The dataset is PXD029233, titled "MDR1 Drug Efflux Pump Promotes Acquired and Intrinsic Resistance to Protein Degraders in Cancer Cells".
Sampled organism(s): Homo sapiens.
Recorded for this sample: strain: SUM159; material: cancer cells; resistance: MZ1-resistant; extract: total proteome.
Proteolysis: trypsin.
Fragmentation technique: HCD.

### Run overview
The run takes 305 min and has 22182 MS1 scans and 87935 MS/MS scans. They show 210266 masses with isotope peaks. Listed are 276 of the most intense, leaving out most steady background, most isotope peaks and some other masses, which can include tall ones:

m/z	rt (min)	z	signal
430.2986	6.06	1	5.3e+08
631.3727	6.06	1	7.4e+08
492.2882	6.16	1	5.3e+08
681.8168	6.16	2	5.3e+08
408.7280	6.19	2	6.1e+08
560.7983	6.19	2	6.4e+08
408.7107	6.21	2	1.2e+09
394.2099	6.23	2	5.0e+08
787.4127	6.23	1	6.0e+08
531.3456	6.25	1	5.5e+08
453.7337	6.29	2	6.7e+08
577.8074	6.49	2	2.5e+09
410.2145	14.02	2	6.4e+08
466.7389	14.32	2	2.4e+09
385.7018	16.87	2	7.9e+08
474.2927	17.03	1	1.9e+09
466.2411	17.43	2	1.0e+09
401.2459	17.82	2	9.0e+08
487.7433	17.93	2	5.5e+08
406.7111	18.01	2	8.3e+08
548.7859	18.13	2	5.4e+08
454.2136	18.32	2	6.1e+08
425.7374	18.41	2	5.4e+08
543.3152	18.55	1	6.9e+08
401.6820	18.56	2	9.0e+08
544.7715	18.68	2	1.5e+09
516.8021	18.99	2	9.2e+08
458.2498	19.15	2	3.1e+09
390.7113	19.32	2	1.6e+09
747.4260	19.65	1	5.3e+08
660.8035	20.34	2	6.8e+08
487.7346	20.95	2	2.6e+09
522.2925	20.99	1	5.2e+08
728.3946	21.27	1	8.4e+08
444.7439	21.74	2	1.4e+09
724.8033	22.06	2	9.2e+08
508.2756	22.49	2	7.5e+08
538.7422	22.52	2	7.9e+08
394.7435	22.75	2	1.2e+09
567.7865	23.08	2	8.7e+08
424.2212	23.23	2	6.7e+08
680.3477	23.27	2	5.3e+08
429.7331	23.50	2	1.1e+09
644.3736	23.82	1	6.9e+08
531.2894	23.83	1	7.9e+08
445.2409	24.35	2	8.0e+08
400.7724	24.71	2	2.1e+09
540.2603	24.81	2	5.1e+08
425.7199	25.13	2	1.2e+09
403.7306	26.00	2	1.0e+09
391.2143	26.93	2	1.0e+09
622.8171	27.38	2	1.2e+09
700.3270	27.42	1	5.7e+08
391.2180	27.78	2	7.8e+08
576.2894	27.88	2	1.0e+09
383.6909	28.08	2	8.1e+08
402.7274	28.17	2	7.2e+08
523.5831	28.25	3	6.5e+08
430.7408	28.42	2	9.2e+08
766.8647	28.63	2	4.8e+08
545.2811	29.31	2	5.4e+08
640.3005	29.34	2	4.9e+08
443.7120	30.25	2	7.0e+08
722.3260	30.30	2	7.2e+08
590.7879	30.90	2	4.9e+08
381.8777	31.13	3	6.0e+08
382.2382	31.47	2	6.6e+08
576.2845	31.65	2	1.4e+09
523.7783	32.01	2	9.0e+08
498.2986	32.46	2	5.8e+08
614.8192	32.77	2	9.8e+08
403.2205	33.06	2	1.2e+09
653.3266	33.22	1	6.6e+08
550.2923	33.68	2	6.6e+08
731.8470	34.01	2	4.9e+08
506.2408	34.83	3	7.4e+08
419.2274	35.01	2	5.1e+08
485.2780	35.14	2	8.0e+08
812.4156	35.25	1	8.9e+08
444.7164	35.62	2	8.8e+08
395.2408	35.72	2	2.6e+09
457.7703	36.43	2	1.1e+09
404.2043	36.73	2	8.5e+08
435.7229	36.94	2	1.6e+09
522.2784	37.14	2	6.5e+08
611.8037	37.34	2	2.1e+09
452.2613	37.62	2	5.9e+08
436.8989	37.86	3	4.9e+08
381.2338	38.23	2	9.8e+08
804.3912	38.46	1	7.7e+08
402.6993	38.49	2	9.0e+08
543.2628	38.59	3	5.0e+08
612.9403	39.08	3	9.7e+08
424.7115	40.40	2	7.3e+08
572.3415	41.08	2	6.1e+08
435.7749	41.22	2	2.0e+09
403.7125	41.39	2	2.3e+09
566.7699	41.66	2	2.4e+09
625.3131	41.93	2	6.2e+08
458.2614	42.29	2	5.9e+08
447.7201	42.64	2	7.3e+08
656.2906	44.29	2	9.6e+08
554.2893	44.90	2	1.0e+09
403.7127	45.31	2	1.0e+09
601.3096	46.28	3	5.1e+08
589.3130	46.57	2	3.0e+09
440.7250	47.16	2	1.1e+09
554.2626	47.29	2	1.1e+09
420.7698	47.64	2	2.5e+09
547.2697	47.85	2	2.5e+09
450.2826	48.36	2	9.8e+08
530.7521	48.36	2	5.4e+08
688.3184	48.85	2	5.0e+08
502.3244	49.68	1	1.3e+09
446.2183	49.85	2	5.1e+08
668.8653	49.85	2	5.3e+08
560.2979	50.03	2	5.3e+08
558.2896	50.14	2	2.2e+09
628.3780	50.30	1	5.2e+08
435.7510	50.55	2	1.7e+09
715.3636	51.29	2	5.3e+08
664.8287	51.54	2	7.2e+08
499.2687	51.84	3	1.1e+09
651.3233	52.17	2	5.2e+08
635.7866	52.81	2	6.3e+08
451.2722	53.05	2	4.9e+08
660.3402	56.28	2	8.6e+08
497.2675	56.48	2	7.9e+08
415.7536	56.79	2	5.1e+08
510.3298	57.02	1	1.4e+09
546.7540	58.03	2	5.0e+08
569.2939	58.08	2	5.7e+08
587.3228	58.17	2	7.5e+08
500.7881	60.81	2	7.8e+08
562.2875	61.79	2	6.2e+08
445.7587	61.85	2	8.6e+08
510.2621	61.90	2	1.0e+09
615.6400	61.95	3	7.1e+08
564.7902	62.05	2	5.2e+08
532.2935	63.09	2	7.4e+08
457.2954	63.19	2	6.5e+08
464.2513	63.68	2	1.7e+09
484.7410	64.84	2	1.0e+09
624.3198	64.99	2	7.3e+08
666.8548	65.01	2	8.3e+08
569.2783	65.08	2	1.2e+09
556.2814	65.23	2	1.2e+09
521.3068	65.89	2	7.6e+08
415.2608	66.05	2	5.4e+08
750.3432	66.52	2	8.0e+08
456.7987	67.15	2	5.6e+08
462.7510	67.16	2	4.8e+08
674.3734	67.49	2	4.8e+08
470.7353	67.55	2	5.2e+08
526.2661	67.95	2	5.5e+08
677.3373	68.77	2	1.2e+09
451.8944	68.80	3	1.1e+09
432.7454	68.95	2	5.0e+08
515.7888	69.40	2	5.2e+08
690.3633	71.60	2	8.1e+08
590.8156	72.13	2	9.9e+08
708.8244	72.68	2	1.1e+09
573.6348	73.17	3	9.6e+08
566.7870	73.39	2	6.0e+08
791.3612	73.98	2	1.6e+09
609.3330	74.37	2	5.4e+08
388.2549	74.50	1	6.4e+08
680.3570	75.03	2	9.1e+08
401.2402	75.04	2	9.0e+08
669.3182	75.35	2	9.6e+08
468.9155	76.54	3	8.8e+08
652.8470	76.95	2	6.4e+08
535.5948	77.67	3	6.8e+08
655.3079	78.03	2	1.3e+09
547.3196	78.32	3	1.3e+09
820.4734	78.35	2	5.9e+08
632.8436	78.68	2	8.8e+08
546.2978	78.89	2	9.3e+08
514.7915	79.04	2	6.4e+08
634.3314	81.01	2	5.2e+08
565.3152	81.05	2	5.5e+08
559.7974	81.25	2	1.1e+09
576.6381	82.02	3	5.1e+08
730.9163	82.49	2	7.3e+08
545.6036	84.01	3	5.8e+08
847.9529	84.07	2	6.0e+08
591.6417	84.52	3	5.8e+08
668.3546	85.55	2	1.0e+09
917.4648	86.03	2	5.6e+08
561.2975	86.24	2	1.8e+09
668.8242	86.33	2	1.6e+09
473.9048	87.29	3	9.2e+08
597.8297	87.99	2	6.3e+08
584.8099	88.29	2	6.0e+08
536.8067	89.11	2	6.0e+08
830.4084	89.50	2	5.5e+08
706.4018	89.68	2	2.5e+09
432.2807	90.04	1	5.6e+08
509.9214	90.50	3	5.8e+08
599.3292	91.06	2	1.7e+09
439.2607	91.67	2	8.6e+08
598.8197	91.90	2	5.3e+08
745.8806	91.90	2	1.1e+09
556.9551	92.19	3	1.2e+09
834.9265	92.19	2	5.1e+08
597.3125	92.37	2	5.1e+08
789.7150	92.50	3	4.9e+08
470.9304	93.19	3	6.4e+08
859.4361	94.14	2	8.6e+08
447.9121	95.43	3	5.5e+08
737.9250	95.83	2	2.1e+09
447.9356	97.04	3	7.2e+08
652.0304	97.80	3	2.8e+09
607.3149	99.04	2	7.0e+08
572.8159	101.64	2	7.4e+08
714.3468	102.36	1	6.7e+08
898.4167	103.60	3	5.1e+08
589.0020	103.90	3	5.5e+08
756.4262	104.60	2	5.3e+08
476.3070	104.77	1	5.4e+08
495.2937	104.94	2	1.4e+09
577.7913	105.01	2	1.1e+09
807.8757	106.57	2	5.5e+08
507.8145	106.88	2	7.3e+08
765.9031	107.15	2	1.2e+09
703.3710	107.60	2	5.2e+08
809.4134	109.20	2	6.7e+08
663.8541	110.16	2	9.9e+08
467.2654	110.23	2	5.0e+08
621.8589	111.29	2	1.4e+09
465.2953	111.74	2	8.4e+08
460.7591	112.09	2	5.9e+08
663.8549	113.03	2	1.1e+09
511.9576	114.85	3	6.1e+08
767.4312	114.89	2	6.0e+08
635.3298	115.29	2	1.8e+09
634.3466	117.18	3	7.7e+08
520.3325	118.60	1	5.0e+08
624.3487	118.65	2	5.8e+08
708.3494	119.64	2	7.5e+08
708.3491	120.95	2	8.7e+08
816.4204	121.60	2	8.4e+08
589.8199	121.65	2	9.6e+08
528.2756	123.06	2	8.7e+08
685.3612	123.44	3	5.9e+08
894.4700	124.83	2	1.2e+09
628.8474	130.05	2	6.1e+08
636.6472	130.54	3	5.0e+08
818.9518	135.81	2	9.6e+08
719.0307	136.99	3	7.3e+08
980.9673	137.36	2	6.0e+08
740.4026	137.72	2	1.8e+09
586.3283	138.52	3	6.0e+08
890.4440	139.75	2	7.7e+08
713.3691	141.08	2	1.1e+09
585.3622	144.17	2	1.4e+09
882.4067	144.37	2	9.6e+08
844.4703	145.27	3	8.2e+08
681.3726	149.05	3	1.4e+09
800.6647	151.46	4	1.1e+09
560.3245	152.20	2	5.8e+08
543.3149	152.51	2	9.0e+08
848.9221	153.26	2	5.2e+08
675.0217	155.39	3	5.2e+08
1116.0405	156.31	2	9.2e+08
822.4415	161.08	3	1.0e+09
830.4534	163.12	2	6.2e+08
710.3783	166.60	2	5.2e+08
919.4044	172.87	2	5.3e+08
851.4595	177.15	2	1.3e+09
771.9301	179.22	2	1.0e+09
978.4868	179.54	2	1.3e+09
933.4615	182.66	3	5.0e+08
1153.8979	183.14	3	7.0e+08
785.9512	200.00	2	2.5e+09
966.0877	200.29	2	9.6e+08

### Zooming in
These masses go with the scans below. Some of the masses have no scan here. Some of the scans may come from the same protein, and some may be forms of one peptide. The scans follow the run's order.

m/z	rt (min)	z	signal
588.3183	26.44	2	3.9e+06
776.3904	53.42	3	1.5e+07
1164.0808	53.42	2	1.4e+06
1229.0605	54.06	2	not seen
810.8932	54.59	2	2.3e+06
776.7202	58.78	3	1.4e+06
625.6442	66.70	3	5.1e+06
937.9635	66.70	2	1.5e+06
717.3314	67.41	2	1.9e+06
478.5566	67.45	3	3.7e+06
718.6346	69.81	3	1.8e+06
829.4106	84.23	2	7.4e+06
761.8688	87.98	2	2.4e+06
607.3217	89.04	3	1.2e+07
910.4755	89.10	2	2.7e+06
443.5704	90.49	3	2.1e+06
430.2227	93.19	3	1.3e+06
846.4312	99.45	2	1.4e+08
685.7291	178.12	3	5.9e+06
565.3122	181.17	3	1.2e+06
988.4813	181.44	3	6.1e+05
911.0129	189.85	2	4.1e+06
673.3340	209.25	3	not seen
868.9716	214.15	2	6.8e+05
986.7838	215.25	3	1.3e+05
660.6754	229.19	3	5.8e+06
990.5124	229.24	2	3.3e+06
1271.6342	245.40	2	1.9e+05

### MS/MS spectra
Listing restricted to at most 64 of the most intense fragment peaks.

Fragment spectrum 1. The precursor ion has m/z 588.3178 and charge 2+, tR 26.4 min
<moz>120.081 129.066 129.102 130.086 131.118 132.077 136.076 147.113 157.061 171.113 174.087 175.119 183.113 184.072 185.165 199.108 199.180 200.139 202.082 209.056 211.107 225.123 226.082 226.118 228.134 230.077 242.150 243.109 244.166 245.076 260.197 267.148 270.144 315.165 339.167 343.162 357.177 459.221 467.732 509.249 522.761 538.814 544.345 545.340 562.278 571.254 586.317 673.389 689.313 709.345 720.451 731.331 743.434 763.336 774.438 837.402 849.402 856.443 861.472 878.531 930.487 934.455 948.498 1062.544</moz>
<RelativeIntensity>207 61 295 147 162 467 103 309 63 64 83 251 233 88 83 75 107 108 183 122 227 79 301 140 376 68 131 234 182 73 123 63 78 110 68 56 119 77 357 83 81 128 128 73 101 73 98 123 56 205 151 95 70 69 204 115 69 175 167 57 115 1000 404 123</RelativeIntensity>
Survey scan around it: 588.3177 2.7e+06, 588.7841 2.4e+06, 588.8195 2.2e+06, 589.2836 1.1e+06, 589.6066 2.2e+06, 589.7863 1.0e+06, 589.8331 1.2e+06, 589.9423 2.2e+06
Fragment assignments: 147.113 y1 +K, 260.197 y2 +I, 544.345 y5 +ANV, 673.389 y6 +E, 774.438 y7 +T, 861.472 y8 +S, 948.498 y9 +S, 1062.544 y10 +N, 228.134 b2 +LN, 315.165 b3 +S, 129.102 y1-18, 130.086 y1-17, 930.487 y9-18, 211.107 b2-17, 200.139 a2
Interpretation: LNSSTEANVIK (near certain, 99%)
Likely also present: NQPQFQQMR (2+, m/z 588.78): 175.119 y1, 243.109 b2, 562.278 y4, 709.345 y5, 837.402 y6, 934.455 y7

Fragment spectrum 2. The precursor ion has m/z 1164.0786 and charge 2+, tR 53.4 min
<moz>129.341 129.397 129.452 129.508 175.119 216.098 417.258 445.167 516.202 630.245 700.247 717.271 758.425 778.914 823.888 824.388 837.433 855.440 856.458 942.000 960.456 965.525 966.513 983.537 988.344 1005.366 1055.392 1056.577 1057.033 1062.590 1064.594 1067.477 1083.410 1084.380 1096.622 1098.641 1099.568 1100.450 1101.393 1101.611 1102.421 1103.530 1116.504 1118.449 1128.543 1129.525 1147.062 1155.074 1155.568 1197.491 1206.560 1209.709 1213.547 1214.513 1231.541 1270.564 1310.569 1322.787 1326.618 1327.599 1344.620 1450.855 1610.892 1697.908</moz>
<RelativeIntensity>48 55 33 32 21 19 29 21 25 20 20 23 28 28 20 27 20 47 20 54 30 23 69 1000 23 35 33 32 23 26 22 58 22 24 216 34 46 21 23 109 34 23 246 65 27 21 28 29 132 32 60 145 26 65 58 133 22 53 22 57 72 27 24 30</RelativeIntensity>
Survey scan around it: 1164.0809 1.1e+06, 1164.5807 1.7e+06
Fragment assignments: 417.258 y3 +NRK, 758.425 y6 +NQV, 983.537 y8 +PQ, 1096.622 y9 +I, 1209.709 y10 +I, 1322.787 y11 +I, 1450.855 y12 +Q, 1610.892 y13 +C[Carbamidomethyl], 1697.908 y14 +S, 942.000 y16^2 +AN, 216.098 b2 +NT, 445.167 b4 +ND, 516.202 b5 +A, 630.245 b6 +N, 717.271 b7 +S, 1005.366 b9 +C[Carbamidomethyl]Q, 1118.449 b10 +I, 1231.541 b11 +I, 1344.620 b12 +I, 966.513 y8-17, 700.247 b7-17, 988.344 b9-17, 1100.450 b10-18, 1214.513 b11-17, 1326.618 b12-18, 1327.599 b12-17, 1155.074 p-18^2, 1155.568 p-17^2
Interpretation: NTNDANSC[Carbamidomethyl]QIIIPQNQVNRK (near certain, 99%)

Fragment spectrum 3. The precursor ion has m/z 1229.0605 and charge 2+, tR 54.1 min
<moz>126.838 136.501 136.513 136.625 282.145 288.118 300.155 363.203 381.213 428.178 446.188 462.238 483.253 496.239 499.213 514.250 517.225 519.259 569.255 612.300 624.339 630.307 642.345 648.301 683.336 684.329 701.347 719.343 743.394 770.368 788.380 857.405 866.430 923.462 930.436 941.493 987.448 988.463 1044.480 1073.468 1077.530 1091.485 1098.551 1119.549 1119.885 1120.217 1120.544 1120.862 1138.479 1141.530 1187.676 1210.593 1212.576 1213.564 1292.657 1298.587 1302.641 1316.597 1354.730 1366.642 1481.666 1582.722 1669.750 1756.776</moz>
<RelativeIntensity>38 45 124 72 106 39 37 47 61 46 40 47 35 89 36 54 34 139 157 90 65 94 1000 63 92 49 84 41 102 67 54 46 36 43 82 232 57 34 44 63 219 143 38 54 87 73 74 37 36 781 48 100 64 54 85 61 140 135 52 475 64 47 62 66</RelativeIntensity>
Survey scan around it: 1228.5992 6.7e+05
Fragment assignments: 462.238 y4, 519.259 y5 +G, 648.301 y6 +E, 719.343 y7 +A, 930.436 y10 +PGG, 987.448 y11 +G, 1044.480 y12 +G, 1141.530 y13 +P, 1212.576 y14 +A, 1366.642 y16 +PG, 1481.666 y17 +D, 1582.722 y18 +T, 1669.750 y19 +S, 1756.776 y20 +S, 630.307 b7, 701.347 b8 +A, 788.380 b9 +S, 1091.485 b12 +STD, 1316.597 b15 +PGA, 923.462 y11-64, 1077.530 y13-64, 1302.641 y16-64, 483.253 b6-18, 612.300 b7-18, 683.336 b8-18, 770.368 b9-18, 857.405 b10-18, 1073.468 b12-18, 1298.587 b15-18, 288.118 int. GTE
Interpretation: ALASGTEASSTDPGAPGGPGGAEGPM[Oxidation]AK (near certain, 99%)

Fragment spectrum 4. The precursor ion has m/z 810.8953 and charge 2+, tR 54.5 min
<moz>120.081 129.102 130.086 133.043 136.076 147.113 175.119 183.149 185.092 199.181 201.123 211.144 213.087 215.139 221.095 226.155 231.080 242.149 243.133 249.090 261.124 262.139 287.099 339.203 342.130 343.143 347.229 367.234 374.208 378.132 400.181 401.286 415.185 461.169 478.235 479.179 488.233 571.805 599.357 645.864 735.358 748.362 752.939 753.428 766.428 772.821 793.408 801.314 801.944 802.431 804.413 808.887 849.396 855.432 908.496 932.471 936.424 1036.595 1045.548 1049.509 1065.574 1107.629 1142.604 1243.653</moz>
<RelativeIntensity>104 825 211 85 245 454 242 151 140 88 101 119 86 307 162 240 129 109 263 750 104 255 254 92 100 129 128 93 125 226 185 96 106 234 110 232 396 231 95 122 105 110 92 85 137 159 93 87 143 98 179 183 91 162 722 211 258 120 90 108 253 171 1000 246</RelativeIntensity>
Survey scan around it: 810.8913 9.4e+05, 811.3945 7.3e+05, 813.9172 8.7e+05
Fragment assignments: 147.113 y1 +K, 347.229 y3 +SI, 804.413 y7, 932.471 y8 +Q, 1045.548 y9 +I, 1142.604 y10 +P, 571.805 y10^2, 1243.653 y11 +T, 249.090 b2 +M[Oxidation]T, 378.132 b3 +E, 479.179 b4 +T, 129.102 y1-18, 130.086 y1-17, 185.092 b2-64, 231.080 b2-18, 415.185 b4-64, 461.169 b4-18, 221.095 a2, 339.203 int. PIQ
Interpretation: M[Oxidation]TETPIQEEQASIK (near certain, 99%)

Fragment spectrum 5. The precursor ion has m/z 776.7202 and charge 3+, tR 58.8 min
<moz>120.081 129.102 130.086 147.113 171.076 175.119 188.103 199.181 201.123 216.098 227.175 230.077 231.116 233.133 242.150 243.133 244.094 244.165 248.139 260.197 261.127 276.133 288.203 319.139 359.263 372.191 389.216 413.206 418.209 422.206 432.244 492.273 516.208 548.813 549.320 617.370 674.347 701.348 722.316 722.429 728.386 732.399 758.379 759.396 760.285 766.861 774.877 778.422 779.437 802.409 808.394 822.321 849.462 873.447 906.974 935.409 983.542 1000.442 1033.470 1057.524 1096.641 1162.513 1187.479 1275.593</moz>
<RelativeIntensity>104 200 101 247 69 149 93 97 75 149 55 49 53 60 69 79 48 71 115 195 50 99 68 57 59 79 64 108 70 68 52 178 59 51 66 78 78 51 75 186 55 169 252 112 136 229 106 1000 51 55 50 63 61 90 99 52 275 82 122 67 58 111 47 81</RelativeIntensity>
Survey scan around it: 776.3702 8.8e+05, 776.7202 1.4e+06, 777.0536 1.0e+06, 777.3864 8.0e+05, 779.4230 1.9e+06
Compared with scan 2, the neutral mass is about 1.00 Da heavier. The peaks in common include scan 2's b2, b5 and y8.
Fragment assignments: 147.113 y1 +K, 983.542 y8, 492.273 y8^2, 548.813 y9^2 +I, 849.462 y14^2, 906.974 y15^2 +N[Deamidated], 216.098 b2 +NT, 516.208 b5 +NDA, 129.102 y1-18, 130.086 y1-17, 188.103 a2
Interpretation: NTNDAN[Deamidated]SC[Carbamidomethyl]QIIIPQNQVNRK (likely, 80%); or NTNDANSC[Carbamidomethyl]QIIIPQNQVNRK at M+1 (long shot, 5%)

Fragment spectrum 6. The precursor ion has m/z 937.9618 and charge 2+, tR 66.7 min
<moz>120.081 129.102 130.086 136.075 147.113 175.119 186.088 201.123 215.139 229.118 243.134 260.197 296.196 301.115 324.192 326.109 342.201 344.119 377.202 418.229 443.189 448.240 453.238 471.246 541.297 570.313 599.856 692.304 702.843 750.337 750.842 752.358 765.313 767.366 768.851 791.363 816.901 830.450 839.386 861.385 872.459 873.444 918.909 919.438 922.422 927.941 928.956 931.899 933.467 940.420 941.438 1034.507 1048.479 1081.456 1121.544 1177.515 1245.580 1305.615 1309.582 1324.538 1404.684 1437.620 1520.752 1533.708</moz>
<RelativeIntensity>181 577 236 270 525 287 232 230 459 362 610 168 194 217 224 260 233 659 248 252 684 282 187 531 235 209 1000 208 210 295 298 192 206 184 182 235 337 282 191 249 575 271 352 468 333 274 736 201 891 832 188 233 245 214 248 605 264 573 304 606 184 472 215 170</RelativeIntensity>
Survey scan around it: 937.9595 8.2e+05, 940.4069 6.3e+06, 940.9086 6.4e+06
Fragment assignments: 147.113 y1 +K, 377.202 y3 +TE, 448.240 y4 +A, 692.304 y6 +ED, 919.438 y8 +NI, 1048.479 y9 +E, 1177.515 y10 +E, 1305.615 y11 +K, 1404.684 y12 +V, 702.843 y12^2, 767.366 y13^2 +E, 816.901 y14^2 +V, 873.444 y15^2 +I, 243.134 b2 +EI, 342.201 b3 +V, 471.246 b4 +E, 570.313 b5 +V, 129.102 y1-18, 130.086 y1-17, 324.192 b3-18, 453.238 b4-18, 215.139 a2, 928.956 p-18^2
Interpretation: EIVEVKEENIEDATEK (near certain, 99%)

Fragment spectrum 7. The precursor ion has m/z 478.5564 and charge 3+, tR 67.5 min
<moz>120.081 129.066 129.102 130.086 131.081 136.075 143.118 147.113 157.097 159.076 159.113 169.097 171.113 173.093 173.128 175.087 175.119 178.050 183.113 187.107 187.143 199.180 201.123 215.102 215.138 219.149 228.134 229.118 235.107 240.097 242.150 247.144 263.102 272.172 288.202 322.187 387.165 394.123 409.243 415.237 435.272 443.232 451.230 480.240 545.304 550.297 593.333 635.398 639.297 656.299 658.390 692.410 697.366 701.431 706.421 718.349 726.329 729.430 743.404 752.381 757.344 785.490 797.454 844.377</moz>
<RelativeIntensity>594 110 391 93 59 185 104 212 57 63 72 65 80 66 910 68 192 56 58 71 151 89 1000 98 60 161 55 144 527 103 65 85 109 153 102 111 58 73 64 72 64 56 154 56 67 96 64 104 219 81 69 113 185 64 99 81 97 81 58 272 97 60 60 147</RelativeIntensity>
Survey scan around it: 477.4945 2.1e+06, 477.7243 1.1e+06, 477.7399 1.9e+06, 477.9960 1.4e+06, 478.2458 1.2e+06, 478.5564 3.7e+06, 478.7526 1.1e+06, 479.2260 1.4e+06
Fragment assignments: 147.113 y1 +K, 656.299 y6, 757.344 y7 +T, 844.377 y8 +S, 263.102 b2 +DF, 129.102 y1-18, 130.086 y1-17, 235.107 a2, 120.081 immonium F
Interpretation: DFVDLSTGEDAHK (very likely, 90%)

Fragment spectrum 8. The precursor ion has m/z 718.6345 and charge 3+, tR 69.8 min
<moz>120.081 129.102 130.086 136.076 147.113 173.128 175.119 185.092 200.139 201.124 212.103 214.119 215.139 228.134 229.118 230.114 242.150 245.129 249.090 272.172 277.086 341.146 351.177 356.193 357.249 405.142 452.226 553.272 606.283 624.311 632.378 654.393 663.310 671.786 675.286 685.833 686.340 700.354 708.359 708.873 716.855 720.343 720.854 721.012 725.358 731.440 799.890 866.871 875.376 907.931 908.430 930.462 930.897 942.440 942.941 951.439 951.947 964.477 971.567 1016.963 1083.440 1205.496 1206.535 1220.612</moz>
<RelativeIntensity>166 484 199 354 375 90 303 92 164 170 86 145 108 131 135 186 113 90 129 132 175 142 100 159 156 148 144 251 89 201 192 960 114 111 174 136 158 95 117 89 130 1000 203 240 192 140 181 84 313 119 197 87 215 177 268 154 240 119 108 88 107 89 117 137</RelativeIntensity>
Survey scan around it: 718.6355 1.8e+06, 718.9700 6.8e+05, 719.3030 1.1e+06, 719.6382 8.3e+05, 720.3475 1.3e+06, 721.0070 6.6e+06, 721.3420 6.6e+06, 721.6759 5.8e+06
Fragment assignments: 175.119 y1 +R, 452.226 y4 +GYG, 553.272 y5 +T, 624.311 y6 +A, 725.358 y7 +T, 1205.496 y11, 671.786 y12^2 +H, 875.376 y15^2 +PFY, 277.086 b2 +M[Oxidation]E, 405.142 b3 +Q, 866.871 y15-17^2, 930.897 y16-17^2, 341.146 b3-64, 249.090 a2, 212.103 int. ATG-18, 230.114 int. ATG, 120.081 immonium F, 136.076 immonium Y
Interpretation: M[Oxidation]EQPFYHDDSYTATGYGR (near certain, 99%)

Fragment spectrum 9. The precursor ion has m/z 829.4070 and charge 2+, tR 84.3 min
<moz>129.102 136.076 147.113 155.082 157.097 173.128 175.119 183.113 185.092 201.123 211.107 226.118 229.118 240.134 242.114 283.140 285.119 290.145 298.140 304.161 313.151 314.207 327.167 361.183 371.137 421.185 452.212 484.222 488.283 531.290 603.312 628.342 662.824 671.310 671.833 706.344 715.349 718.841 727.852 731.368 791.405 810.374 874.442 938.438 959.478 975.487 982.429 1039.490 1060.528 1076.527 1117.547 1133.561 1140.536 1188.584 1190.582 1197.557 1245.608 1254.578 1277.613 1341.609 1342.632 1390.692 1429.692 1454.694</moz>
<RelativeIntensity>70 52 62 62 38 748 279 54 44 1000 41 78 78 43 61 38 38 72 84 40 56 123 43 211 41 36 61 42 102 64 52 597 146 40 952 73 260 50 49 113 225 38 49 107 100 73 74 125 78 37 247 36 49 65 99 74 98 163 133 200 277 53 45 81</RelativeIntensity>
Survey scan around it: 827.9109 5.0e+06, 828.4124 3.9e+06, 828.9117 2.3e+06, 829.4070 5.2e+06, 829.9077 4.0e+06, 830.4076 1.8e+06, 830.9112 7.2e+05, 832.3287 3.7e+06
Fragment assignments: 175.119 y1 +R, 304.161 y2 +E, 488.283 y4 +AL, 603.312 y5 +D, 731.368 y6 +Q, 959.478 y8 +EV, 1060.528 y9 +T, 1117.547 y10 +G, 1188.584 y11 +A, 1245.608 y12 +G, 671.833 y13^2 +P, 1429.692 y14 +S, 715.349 y14^2, 229.118 b2 +EV, 662.824 y13-18^2, 706.344 y14-18^2, 211.107 b2-18, 298.140 b3-18, 452.212 b5-18, 201.123 a2, 155.082 int. PG, 157.097 int. SP-28, 185.092 int. SP, 226.118 int. PGA, 242.114 int. SPG, 283.140 int. PGAG, 313.151 int. SPGA
Interpretation: EVSPGAGTEVQDALER (near certain, 99%)

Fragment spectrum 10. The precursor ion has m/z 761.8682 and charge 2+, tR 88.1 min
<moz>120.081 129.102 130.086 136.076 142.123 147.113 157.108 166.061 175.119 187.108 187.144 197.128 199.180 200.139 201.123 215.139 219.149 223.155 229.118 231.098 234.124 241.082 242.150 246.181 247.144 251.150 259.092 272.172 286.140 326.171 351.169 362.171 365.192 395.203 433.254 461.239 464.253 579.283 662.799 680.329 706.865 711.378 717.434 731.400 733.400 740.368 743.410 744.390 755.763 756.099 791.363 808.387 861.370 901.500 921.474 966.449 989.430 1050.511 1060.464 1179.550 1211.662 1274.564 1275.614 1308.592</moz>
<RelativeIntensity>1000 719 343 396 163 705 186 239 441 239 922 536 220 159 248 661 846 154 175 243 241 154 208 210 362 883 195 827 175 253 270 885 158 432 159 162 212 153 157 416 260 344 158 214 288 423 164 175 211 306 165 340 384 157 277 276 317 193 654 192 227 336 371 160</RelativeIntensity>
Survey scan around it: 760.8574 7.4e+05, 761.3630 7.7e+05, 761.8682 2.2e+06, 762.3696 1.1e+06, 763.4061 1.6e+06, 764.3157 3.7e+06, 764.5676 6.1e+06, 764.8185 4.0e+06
Fragment assignments: 147.113 y1 +K, 351.169 y3 +GM[Oxidation], 464.253 y4 +L, 579.283 y5 +D, 680.329 y6 +T, 808.387 y7 +Q, 921.474 y8 +L, 461.239 y8^2, 1050.511 y9 +E, 1179.550 y10 +E, 1308.592 y11 +E, 215.139 b2 +LT, 129.102 y1-18, 130.086 y1-17, 744.390 y7-64, 791.363 y7-17, 197.128 b2-18, 326.171 b3-18, 187.144 a2, 286.140 int. DLG
Interpretation: LTEEELQTDLGM[Oxidation]K (near certain, 99%)

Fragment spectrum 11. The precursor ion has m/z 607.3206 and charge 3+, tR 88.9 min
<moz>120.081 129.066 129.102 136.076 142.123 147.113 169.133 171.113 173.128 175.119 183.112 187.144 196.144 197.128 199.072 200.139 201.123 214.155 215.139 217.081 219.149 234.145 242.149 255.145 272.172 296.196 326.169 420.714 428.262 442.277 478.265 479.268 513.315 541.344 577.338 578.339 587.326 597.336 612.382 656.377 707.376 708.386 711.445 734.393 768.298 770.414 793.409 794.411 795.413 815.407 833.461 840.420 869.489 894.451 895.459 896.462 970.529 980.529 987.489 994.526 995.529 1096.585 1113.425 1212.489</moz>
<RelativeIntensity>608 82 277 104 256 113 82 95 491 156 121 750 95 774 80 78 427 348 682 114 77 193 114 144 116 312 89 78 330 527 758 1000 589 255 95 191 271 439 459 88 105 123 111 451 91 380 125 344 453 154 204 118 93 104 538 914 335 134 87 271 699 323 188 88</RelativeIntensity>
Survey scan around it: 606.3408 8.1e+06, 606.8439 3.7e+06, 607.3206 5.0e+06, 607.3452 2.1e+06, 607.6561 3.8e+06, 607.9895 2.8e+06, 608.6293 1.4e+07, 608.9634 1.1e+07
Fragment assignments: 175.119 y1 +R, 587.326 y5, 734.393 y6 +F, 833.461 y7 +V, 980.529 y8 +F, 840.420 b8, 420.714 b8^2, 987.489 b9 +F, 120.081 immonium F
Interpretation: KDPATQQAFVFGQNLR (very likely, 90%)

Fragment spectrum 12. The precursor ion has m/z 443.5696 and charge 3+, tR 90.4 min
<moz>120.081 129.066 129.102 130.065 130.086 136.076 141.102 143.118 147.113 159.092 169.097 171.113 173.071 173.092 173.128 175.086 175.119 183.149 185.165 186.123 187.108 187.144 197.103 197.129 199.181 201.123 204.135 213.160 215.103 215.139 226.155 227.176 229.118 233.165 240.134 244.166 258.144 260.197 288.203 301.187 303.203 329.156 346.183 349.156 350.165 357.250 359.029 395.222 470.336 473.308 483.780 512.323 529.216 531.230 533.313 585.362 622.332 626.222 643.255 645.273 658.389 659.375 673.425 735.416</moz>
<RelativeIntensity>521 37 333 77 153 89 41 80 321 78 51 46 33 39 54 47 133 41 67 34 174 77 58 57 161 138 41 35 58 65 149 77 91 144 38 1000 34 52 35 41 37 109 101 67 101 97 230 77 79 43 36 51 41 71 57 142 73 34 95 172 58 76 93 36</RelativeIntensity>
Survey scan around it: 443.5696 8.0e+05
Fragment assignments: 147.113 y1 +K, 244.166 y2 +P, 357.250 y3 +I, 470.336 y4 +L, 585.362 y5 +D, 329.156 b3 +GRD, 531.230 b4 +W[Oxidation], 645.273 b5 +N, 129.102 y1-18, 130.086 y1-17, 226.155 y2-18, 197.103 b2-17, 159.092 immonium W
Interpretation: GRDW[Oxidation]NVDLIPK (very likely, 90%)

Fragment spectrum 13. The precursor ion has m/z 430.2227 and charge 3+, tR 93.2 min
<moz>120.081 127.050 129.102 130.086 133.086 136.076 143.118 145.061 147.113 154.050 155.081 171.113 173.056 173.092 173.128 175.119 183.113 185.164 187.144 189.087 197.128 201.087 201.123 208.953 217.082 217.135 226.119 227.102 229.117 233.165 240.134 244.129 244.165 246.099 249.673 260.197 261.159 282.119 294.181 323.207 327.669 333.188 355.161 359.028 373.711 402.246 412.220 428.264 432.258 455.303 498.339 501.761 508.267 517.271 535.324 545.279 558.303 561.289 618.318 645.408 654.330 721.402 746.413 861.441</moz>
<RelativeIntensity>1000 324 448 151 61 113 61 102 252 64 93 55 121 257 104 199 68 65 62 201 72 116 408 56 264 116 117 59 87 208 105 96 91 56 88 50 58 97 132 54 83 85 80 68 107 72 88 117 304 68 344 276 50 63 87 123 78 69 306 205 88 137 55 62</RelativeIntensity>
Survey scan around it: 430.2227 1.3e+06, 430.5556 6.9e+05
Fragment assignments: 147.113 y1 +K, 294.181 y2 +F, 535.324 y4 +LQ, 721.402 y5 +W, 501.761 y8^2 +GSH, 558.303 y9^2 +I, 173.056 b2 +GD, 129.102 y1-18, 130.086 y1-17, 145.061 a2, 282.119 int. GSH, 120.081 immonium F
Interpretation: GDIGSHWLQFK at M+1 (near certain, 99%)

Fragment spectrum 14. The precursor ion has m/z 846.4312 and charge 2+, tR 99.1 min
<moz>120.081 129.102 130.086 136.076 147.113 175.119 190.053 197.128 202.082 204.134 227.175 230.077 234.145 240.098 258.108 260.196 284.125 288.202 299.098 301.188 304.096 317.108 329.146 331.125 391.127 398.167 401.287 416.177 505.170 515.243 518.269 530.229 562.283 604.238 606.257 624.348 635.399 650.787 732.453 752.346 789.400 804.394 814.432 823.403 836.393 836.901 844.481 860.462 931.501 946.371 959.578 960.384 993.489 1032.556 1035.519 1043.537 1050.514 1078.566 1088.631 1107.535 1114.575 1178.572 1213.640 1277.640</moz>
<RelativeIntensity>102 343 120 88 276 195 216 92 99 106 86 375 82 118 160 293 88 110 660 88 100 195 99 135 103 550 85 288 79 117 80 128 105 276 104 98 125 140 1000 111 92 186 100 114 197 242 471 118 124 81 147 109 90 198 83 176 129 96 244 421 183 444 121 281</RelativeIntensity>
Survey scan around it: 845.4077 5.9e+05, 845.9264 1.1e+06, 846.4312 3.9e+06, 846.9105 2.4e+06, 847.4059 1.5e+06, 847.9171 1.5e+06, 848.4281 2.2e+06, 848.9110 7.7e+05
Fragment assignments: 175.119 y1 +R, 288.202 y2 +I, 401.287 y3 +I, 635.399 y5 +PH, 732.453 y6 +P, 959.578 y8 +NL, 190.053 b1 +[Acetyl]-M[Oxidation], 304.096 b2 +N, 391.127 b3 +S, 505.170 b4 +N, 604.238 b5 +V, 240.098 b2-64, 814.432 p-64^2
Interpretation: [Acetyl]-M[Oxidation]NSNVENLPPHIIR (near certain, 99%)
Likely also present: NDSVVAGGGAIEM[Oxidation]ELSK (2+, m/z 846.91): 147.113 y1, 230.077 b2, 234.145 y2, 317.108 b3, 416.177 b4, 515.243 b5, 752.346 y6, 993.489 y9, 1050.514 y10, 1107.535 y11, 1178.572 y12, 1277.640 y13

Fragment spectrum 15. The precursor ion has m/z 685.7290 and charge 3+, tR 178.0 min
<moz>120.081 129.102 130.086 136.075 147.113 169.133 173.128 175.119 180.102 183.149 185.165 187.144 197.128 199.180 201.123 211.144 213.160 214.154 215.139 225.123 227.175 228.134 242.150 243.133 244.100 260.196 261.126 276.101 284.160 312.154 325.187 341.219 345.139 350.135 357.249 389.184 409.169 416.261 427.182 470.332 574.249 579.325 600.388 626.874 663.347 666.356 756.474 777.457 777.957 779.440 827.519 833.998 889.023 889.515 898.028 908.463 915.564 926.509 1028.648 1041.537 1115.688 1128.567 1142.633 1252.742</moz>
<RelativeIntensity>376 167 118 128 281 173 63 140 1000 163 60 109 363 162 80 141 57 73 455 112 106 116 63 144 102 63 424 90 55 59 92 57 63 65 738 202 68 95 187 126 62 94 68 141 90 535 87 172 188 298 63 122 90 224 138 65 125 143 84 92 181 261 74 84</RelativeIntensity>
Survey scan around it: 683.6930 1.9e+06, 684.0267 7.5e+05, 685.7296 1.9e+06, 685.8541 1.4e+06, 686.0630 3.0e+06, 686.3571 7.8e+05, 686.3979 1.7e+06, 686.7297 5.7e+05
Fragment assignments: 147.113 y1 +K, 260.196 y2 +I, 357.249 y3 +P, 470.332 y4 +L, 915.564 y8, 1028.648 y9 +L, 1115.688 y10 +S, 1252.742 y11 +H, 626.874 y11^2, 777.457 y14^2 +TSL, 833.998 y15^2 +I, 898.028 y16^2 +Q, 261.126 b2 +LM[Oxidation], 389.184 b3 +Q, 663.347 b12^2, 129.102 y1-18, 130.086 y1-17, 889.023 y16-18^2, 889.515 y16-17^2, 197.128 b2-64, 325.187 b3-64, 120.081 immonium F, 777.957 y14^2 iso1
Interpretation: LM[Oxidation]QITSLHSLNAFLLPIK (near certain, 99%)

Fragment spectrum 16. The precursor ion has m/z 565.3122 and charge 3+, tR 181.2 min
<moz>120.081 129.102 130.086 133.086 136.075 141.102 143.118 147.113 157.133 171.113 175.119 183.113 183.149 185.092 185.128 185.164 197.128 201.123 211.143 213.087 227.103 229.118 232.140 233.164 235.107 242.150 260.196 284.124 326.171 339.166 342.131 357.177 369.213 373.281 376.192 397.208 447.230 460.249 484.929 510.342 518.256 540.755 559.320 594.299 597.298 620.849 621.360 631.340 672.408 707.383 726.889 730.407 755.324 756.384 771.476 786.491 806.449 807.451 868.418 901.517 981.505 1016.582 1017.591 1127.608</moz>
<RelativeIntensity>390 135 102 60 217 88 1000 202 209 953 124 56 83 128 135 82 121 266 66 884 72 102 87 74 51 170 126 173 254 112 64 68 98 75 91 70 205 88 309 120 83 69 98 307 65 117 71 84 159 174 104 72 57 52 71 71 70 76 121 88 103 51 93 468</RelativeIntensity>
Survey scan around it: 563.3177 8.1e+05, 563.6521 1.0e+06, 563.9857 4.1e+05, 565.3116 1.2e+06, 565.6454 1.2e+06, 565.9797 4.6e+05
Fragment assignments: 147.113 y1 +K, 260.196 y2 +I, 373.281 y3 +L, 510.342 y4 +H, 786.491 y6 +LY, 901.517 y7 +D, 1127.608 y9 +PE, 620.849 y10^2 +L, 726.889 y12^2 +PD, 484.929 y12^3, 171.113 b2 +GL, 242.150 b3 +A, 129.102 y1-18, 130.086 y1-17, 143.118 a2, 284.124 int. APD, 326.171 int. PDL, 342.131 int. PED, 397.208 int. LAPD, 136.075 immonium Y
Interpretation: GLAPDLPEDLYHLIK (near certain, 99%)

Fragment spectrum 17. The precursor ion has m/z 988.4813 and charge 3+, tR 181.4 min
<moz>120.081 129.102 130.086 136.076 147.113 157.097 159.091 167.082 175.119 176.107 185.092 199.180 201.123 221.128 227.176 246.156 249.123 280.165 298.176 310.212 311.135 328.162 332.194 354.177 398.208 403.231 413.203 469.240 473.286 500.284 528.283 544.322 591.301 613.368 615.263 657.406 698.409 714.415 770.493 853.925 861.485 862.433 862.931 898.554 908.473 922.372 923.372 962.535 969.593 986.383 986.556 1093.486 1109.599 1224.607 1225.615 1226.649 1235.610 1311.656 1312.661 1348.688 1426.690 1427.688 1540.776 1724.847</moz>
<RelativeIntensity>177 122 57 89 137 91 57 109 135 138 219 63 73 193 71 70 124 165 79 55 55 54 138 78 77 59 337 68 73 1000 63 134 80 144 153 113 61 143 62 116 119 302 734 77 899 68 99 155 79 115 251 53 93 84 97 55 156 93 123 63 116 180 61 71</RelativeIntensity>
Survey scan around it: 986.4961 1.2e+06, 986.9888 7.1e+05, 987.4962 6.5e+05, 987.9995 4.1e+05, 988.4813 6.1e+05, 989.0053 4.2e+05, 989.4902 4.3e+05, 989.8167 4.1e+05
Fragment assignments: 175.119 y1 +R, 246.156 y2 +A, 473.286 y4 +NL, 544.322 y5 +A, 657.406 y6 +L, 770.493 y7 +L, 898.554 y8 +Q, 969.593 y9 +A, 227.176 b2 +LL, 698.409 b6, 310.212 b3-18, 962.535 b9-18, 199.180 a2
Interpretation: LLTLEQPQGDSM[Oxidation]M[Oxidation]TC[Carbamidomethyl]EQAQLLANLAR (very likely, 90%)

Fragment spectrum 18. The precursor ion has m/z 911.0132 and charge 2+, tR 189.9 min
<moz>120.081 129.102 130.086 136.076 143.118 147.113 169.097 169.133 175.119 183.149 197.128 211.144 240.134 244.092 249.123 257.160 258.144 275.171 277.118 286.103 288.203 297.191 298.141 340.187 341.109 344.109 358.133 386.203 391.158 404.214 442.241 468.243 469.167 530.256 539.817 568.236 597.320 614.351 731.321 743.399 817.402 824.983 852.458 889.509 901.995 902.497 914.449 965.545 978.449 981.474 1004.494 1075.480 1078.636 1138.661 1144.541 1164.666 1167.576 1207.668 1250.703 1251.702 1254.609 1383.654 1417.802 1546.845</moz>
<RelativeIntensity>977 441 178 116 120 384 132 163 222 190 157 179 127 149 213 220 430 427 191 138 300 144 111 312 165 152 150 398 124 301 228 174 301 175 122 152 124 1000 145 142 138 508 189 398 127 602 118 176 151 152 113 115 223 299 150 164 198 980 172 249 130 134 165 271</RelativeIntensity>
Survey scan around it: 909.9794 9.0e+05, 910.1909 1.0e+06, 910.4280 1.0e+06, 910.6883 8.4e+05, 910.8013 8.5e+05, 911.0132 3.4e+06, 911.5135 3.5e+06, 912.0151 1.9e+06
Fragment assignments: 147.113 y1 +K, 275.171 y2 +Q, 404.214 y3 +E, 614.351 y5 +PI, 743.399 y6 +E, 824.983 y14^2, 442.241 b3 +[Carbamyl]-EIR, 852.458 b7, 965.545 b8 +L, 539.817 b9^2 +L, 1207.668 b10 +E, 1417.802 b12 +PI, 1546.845 b13 +E, 129.102 y1-18, 130.086 y1-17, 257.160 y2-18, 386.203 y3-18, 597.320 y5-17, 258.144 a2, 901.995 p-18^2, 902.497 p-17^2, 169.097 int. PA, 183.149 int. PI-28, 211.144 int. PI, 340.187 int. LEP, 468.243 int. PIEQ
Interpretation: [Carbamyl]-EIRPALELLEPIEQK (toss-up, 55%)

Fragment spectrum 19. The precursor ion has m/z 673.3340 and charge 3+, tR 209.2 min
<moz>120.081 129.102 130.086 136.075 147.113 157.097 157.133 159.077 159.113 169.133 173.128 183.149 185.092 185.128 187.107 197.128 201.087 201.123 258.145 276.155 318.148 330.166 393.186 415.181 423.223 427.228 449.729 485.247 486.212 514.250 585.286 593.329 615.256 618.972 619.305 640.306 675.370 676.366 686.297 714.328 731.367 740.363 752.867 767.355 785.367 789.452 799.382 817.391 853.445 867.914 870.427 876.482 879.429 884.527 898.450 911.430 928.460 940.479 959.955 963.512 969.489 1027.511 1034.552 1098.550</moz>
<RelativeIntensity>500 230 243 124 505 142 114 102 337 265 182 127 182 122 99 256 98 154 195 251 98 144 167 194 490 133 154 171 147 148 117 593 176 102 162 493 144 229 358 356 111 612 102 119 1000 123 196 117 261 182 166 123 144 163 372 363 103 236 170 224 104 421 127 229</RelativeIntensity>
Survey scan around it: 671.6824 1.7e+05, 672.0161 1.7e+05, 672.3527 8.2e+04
Fragment assignments: no assignments
Interpretation: no reliable match

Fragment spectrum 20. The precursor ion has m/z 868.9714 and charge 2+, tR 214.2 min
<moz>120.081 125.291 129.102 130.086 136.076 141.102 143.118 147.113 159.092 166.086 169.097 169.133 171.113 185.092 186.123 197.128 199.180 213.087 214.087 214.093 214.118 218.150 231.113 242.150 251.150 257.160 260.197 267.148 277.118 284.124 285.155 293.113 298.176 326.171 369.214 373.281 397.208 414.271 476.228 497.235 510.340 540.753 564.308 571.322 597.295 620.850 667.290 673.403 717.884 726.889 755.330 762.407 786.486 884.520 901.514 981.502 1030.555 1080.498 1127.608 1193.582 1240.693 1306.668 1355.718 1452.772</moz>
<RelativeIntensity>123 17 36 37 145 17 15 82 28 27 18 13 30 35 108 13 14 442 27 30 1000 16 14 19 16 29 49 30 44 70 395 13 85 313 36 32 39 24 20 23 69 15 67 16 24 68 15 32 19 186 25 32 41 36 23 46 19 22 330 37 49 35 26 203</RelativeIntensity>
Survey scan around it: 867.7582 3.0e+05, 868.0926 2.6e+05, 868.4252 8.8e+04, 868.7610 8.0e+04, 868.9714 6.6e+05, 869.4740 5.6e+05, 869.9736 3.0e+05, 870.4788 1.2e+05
Relative to scan 16, the neutral mass is about 43.01 Da heavier. Shared peaks include scan 16's y2, y3, y4, y6, y7, y9, y10^2 and y12^2. Shifted by that mass: scan 16's b3 to 285.155.
Fragment assignments: 147.113 y1 +K, 260.197 y2 +I, 373.281 y3 +L, 510.340 y4 +H, 673.403 y5 +Y, 786.486 y6 +L, 901.514 y7 +D, 1030.555 y8 +E, 1127.608 y9 +P, 564.308 y9^2, 1240.693 y10 +L, 620.850 y10^2, 1355.718 y11 +D, 1452.772 y12 +P, 726.889 y12^2, 762.407 y13^2 +A, 214.118 b2 +[Carbamyl]-GL, 285.155 b3 +A, 497.235 b5 +PD, 129.102 y1-18, 130.086 y1-17, 717.884 y12-18^2, 267.148 b3-18, 186.123 a2, 257.160 a3, 141.102 int. AP-28, 169.097 int. AP, 185.092 int. PD-28, 213.087 int. PD, 251.150 int. HL, 284.124 int. APD, 326.171 int. PDL, 397.208 int. LAPD, 667.290 int. PDLPED, 755.330 int. PEDLYH, 136.076 immonium Y
Interpretation: [Carbamyl]-GLAPDLPEDLYHLIK (very likely, 85%)

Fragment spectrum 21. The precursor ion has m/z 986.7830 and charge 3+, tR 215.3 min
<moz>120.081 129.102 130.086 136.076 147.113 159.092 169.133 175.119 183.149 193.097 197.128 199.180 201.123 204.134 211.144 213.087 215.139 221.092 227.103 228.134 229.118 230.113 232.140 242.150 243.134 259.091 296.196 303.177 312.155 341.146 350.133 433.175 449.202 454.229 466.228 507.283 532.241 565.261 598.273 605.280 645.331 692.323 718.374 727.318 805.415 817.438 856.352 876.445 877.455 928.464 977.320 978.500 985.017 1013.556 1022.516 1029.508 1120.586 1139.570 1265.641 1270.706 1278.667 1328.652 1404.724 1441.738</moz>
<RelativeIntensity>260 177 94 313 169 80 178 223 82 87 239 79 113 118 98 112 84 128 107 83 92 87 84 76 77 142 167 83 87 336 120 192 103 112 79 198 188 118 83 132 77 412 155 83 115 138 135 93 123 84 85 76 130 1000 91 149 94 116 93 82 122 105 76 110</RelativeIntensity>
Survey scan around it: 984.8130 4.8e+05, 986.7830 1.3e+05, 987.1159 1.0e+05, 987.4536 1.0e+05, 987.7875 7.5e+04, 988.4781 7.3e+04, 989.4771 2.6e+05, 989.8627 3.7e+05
Fragment assignments: 175.119 y1 +R, 232.140 y2 +G, 303.177 y3 +A, 605.280 y6 +C[Carbamidomethyl]AA, 718.374 y7 +I, 817.438 y8 +V, 1013.556 y10 +PV, 507.283 y10^2, 977.320 b9, 805.415 y15-17^2, 296.196 int. PVV, 598.273 int. PEELE, 727.318 int. PEELEE
Interpretation: NDADDESETPEELEEEIPVVIC[Carbamidomethyl]AAAGR (very likely, 90%)

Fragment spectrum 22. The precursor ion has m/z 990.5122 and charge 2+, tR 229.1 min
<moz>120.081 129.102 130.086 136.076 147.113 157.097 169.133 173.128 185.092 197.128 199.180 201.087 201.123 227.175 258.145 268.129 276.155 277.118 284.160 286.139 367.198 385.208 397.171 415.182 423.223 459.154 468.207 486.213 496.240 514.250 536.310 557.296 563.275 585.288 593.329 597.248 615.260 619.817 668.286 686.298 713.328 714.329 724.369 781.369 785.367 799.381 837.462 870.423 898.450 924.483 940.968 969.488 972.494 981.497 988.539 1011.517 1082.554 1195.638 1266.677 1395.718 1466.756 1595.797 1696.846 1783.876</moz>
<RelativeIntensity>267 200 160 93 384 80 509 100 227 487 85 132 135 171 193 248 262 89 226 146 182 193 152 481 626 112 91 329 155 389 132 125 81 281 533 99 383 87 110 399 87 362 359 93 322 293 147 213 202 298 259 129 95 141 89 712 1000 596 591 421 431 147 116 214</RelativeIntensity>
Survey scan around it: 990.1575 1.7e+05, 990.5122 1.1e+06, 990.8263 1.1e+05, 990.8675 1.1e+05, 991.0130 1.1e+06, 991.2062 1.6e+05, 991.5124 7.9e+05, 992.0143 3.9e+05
Fragment assignments: 147.113 y1 +K, 276.155 y2 +E, 423.223 y3 +F, 536.310 y4 +L, 593.329 y5 +G, 724.369 y6 +M, 924.483 y8 +SL, 1011.517 y9 +S, 1082.554 y10 +A, 1195.638 y11 +L, 1266.677 y12 +A, 1395.718 y13 +E, 1466.756 y14 +A, 1595.797 y15 +E, 1696.846 y16 +T, 1783.876 y17 +S, 940.968 y18^2 +P, 197.128 b2 +VP, 284.160 b3 +S, 385.208 b4 +T, 514.250 b5 +E, 585.288 b6 +A, 714.329 b7 +E, 785.367 b8 +A, 898.450 b9 +L, 969.488 b10 +A, 129.102 y1-18, 130.086 y1-17, 258.145 y2-18, 367.198 b4-18, 496.240 b5-18, 169.133 a2, 557.296 a6, 981.497 p-18^2, 157.097 int. PS-28, 173.128 int. SL-28, 185.092 int. PS, 201.087 int. EA, 201.123 int. SL, 268.129 int. PST-18, 277.118 int. FE, 286.139 int. PST, 415.182 int. PSTE, 615.260 int. PSTEAE, 120.081 immonium F
Interpretation: VPSTEAEALASSLMGLFEK (very likely, 90%)

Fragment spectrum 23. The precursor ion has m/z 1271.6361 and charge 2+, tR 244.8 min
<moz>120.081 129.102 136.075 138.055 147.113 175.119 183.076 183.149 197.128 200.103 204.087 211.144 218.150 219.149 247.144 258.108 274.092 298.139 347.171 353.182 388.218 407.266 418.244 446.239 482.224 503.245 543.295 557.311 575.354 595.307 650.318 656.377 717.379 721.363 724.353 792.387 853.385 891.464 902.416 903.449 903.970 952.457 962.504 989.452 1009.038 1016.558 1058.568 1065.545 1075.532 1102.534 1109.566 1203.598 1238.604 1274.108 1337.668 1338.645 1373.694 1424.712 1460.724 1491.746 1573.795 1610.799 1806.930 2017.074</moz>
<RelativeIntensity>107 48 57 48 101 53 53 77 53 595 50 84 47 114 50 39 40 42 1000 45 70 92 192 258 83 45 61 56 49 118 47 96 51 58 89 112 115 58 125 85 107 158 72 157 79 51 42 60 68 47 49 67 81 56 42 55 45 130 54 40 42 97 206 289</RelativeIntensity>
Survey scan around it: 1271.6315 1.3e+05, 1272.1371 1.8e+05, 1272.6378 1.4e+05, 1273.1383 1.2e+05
Fragment assignments: 147.113 y1 +K, 902.416 y8, 989.452 y9 +S, 1102.534 y10 +L, 1203.598 y11 +T, 1373.694 y13 +GL, 1460.724 y14 +S, 1573.795 y15 +L, 129.102 y1-18, 650.318 y12-17^2, 353.182 b3-17, 482.224 b4-17, 595.307 b5-17, 724.353 b6-17, 853.385 b7-17, 952.457 b8-17, 1065.545 b9-17
Interpretation: QIQELEEVLSGLTLSPEQGTNEK (very likely, 90%)

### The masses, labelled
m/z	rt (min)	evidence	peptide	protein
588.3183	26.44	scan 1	LNSSTEANVIK	NCOA7
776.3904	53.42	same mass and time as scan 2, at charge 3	NTNDANSC[Carbamidomethyl]QIIIPQNQVNRK	GDI2 (or a close relative)
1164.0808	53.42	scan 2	NTNDANSC[Carbamidomethyl]QIIIPQNQVNRK	GDI2 (or a close relative)
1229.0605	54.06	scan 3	ALASGTEASSTDPGAPGGPGGAEGPM[Oxidation]AK	UBE2S
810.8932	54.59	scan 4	M[Oxidation]TETPIQEEQASIK	RANBP10
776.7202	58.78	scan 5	NTNDAN[Deamidated]SC[Carbamidomethyl]QIIIPQNQVNRK (uncertain)	GDI2 (or a close relative)
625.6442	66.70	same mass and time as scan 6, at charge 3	EIVEVKEENIEDATEK	HMGN5
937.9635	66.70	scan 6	EIVEVKEENIEDATEK	HMGN5
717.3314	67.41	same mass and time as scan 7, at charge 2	DFVDLSTGEDAHK	CDC123
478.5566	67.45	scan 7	DFVDLSTGEDAHK	CDC123
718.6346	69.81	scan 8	M[Oxidation]EQPFYHDDSYTATGYGR	JUNB
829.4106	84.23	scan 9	EVSPGAGTEVQDALER	SARM1
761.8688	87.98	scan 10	LTEEELQTDLGM[Oxidation]K	SARM1
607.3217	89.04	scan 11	KDPATQQAFVFGQNLR	RANBP3
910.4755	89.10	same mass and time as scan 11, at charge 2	KDPATQQAFVFGQNLR	RANBP3
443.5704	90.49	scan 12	GRDW[Oxidation]NVDLIPK	GDI2 (or a close relative)
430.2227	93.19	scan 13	GDIGSHWLQFK at M+1	URGCP
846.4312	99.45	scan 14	[Acetyl]-M[Oxidation]NSNVENLPPHIIR	UBE2S
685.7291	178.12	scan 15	LM[Oxidation]QITSLHSLNAFLLPIK	GMPS
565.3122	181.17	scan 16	GLAPDLPEDLYHLIK	RPS13
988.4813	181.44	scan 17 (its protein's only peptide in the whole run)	LLTLEQPQGDSM[Oxidation]M[Oxidation]TC[Carbamidomethyl]EQAQLLANLAR	COMTD1 (rests on one peptide)
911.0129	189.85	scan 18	[Carbamyl]-EIRPALELLEPIEQK (uncertain)	GDI2, if the peptide is right
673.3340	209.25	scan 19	no label	-
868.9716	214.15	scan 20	[Carbamyl]-GLAPDLPEDLYHLIK	RPS13
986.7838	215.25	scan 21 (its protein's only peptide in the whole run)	NDADDESETPEELEEEIPVVIC[Carbamidomethyl]AAAGR	GLT8D2 (rests on one peptide)
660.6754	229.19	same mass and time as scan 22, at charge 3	VPSTEAEALASSLMGLFEK	GDI2
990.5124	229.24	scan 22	VPSTEAEALASSLMGLFEK	GDI2
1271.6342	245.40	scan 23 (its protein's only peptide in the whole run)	QIQELEEVLSGLTLSPEQGTNEK	TTF2 (rests on one peptide)

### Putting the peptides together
- Scans 2, 5, 12 and 22: 3 peptides of Rab GDP dissociation inhibitor beta (GDI2, P50395). These scans cover residues 69-79, 119-137 and 310-329 of its 445 residues. 2 of the peptides could also come from a close relative. Scan 18 may belong here too.
- Scans 3 and 14: 2 peptides of Ubiquitin-conjugating enzyme E2 S (UBE2S, Q16763). These scans cover residues 1-14 and 170-197 of its 222 residues.
- Scans 9 and 10: 2 peptides of NAD(+) hydrolase SARM1 (SARM1, Q6SZW1). These scans cover residues 52-67 and 446-458 of its 724 residues.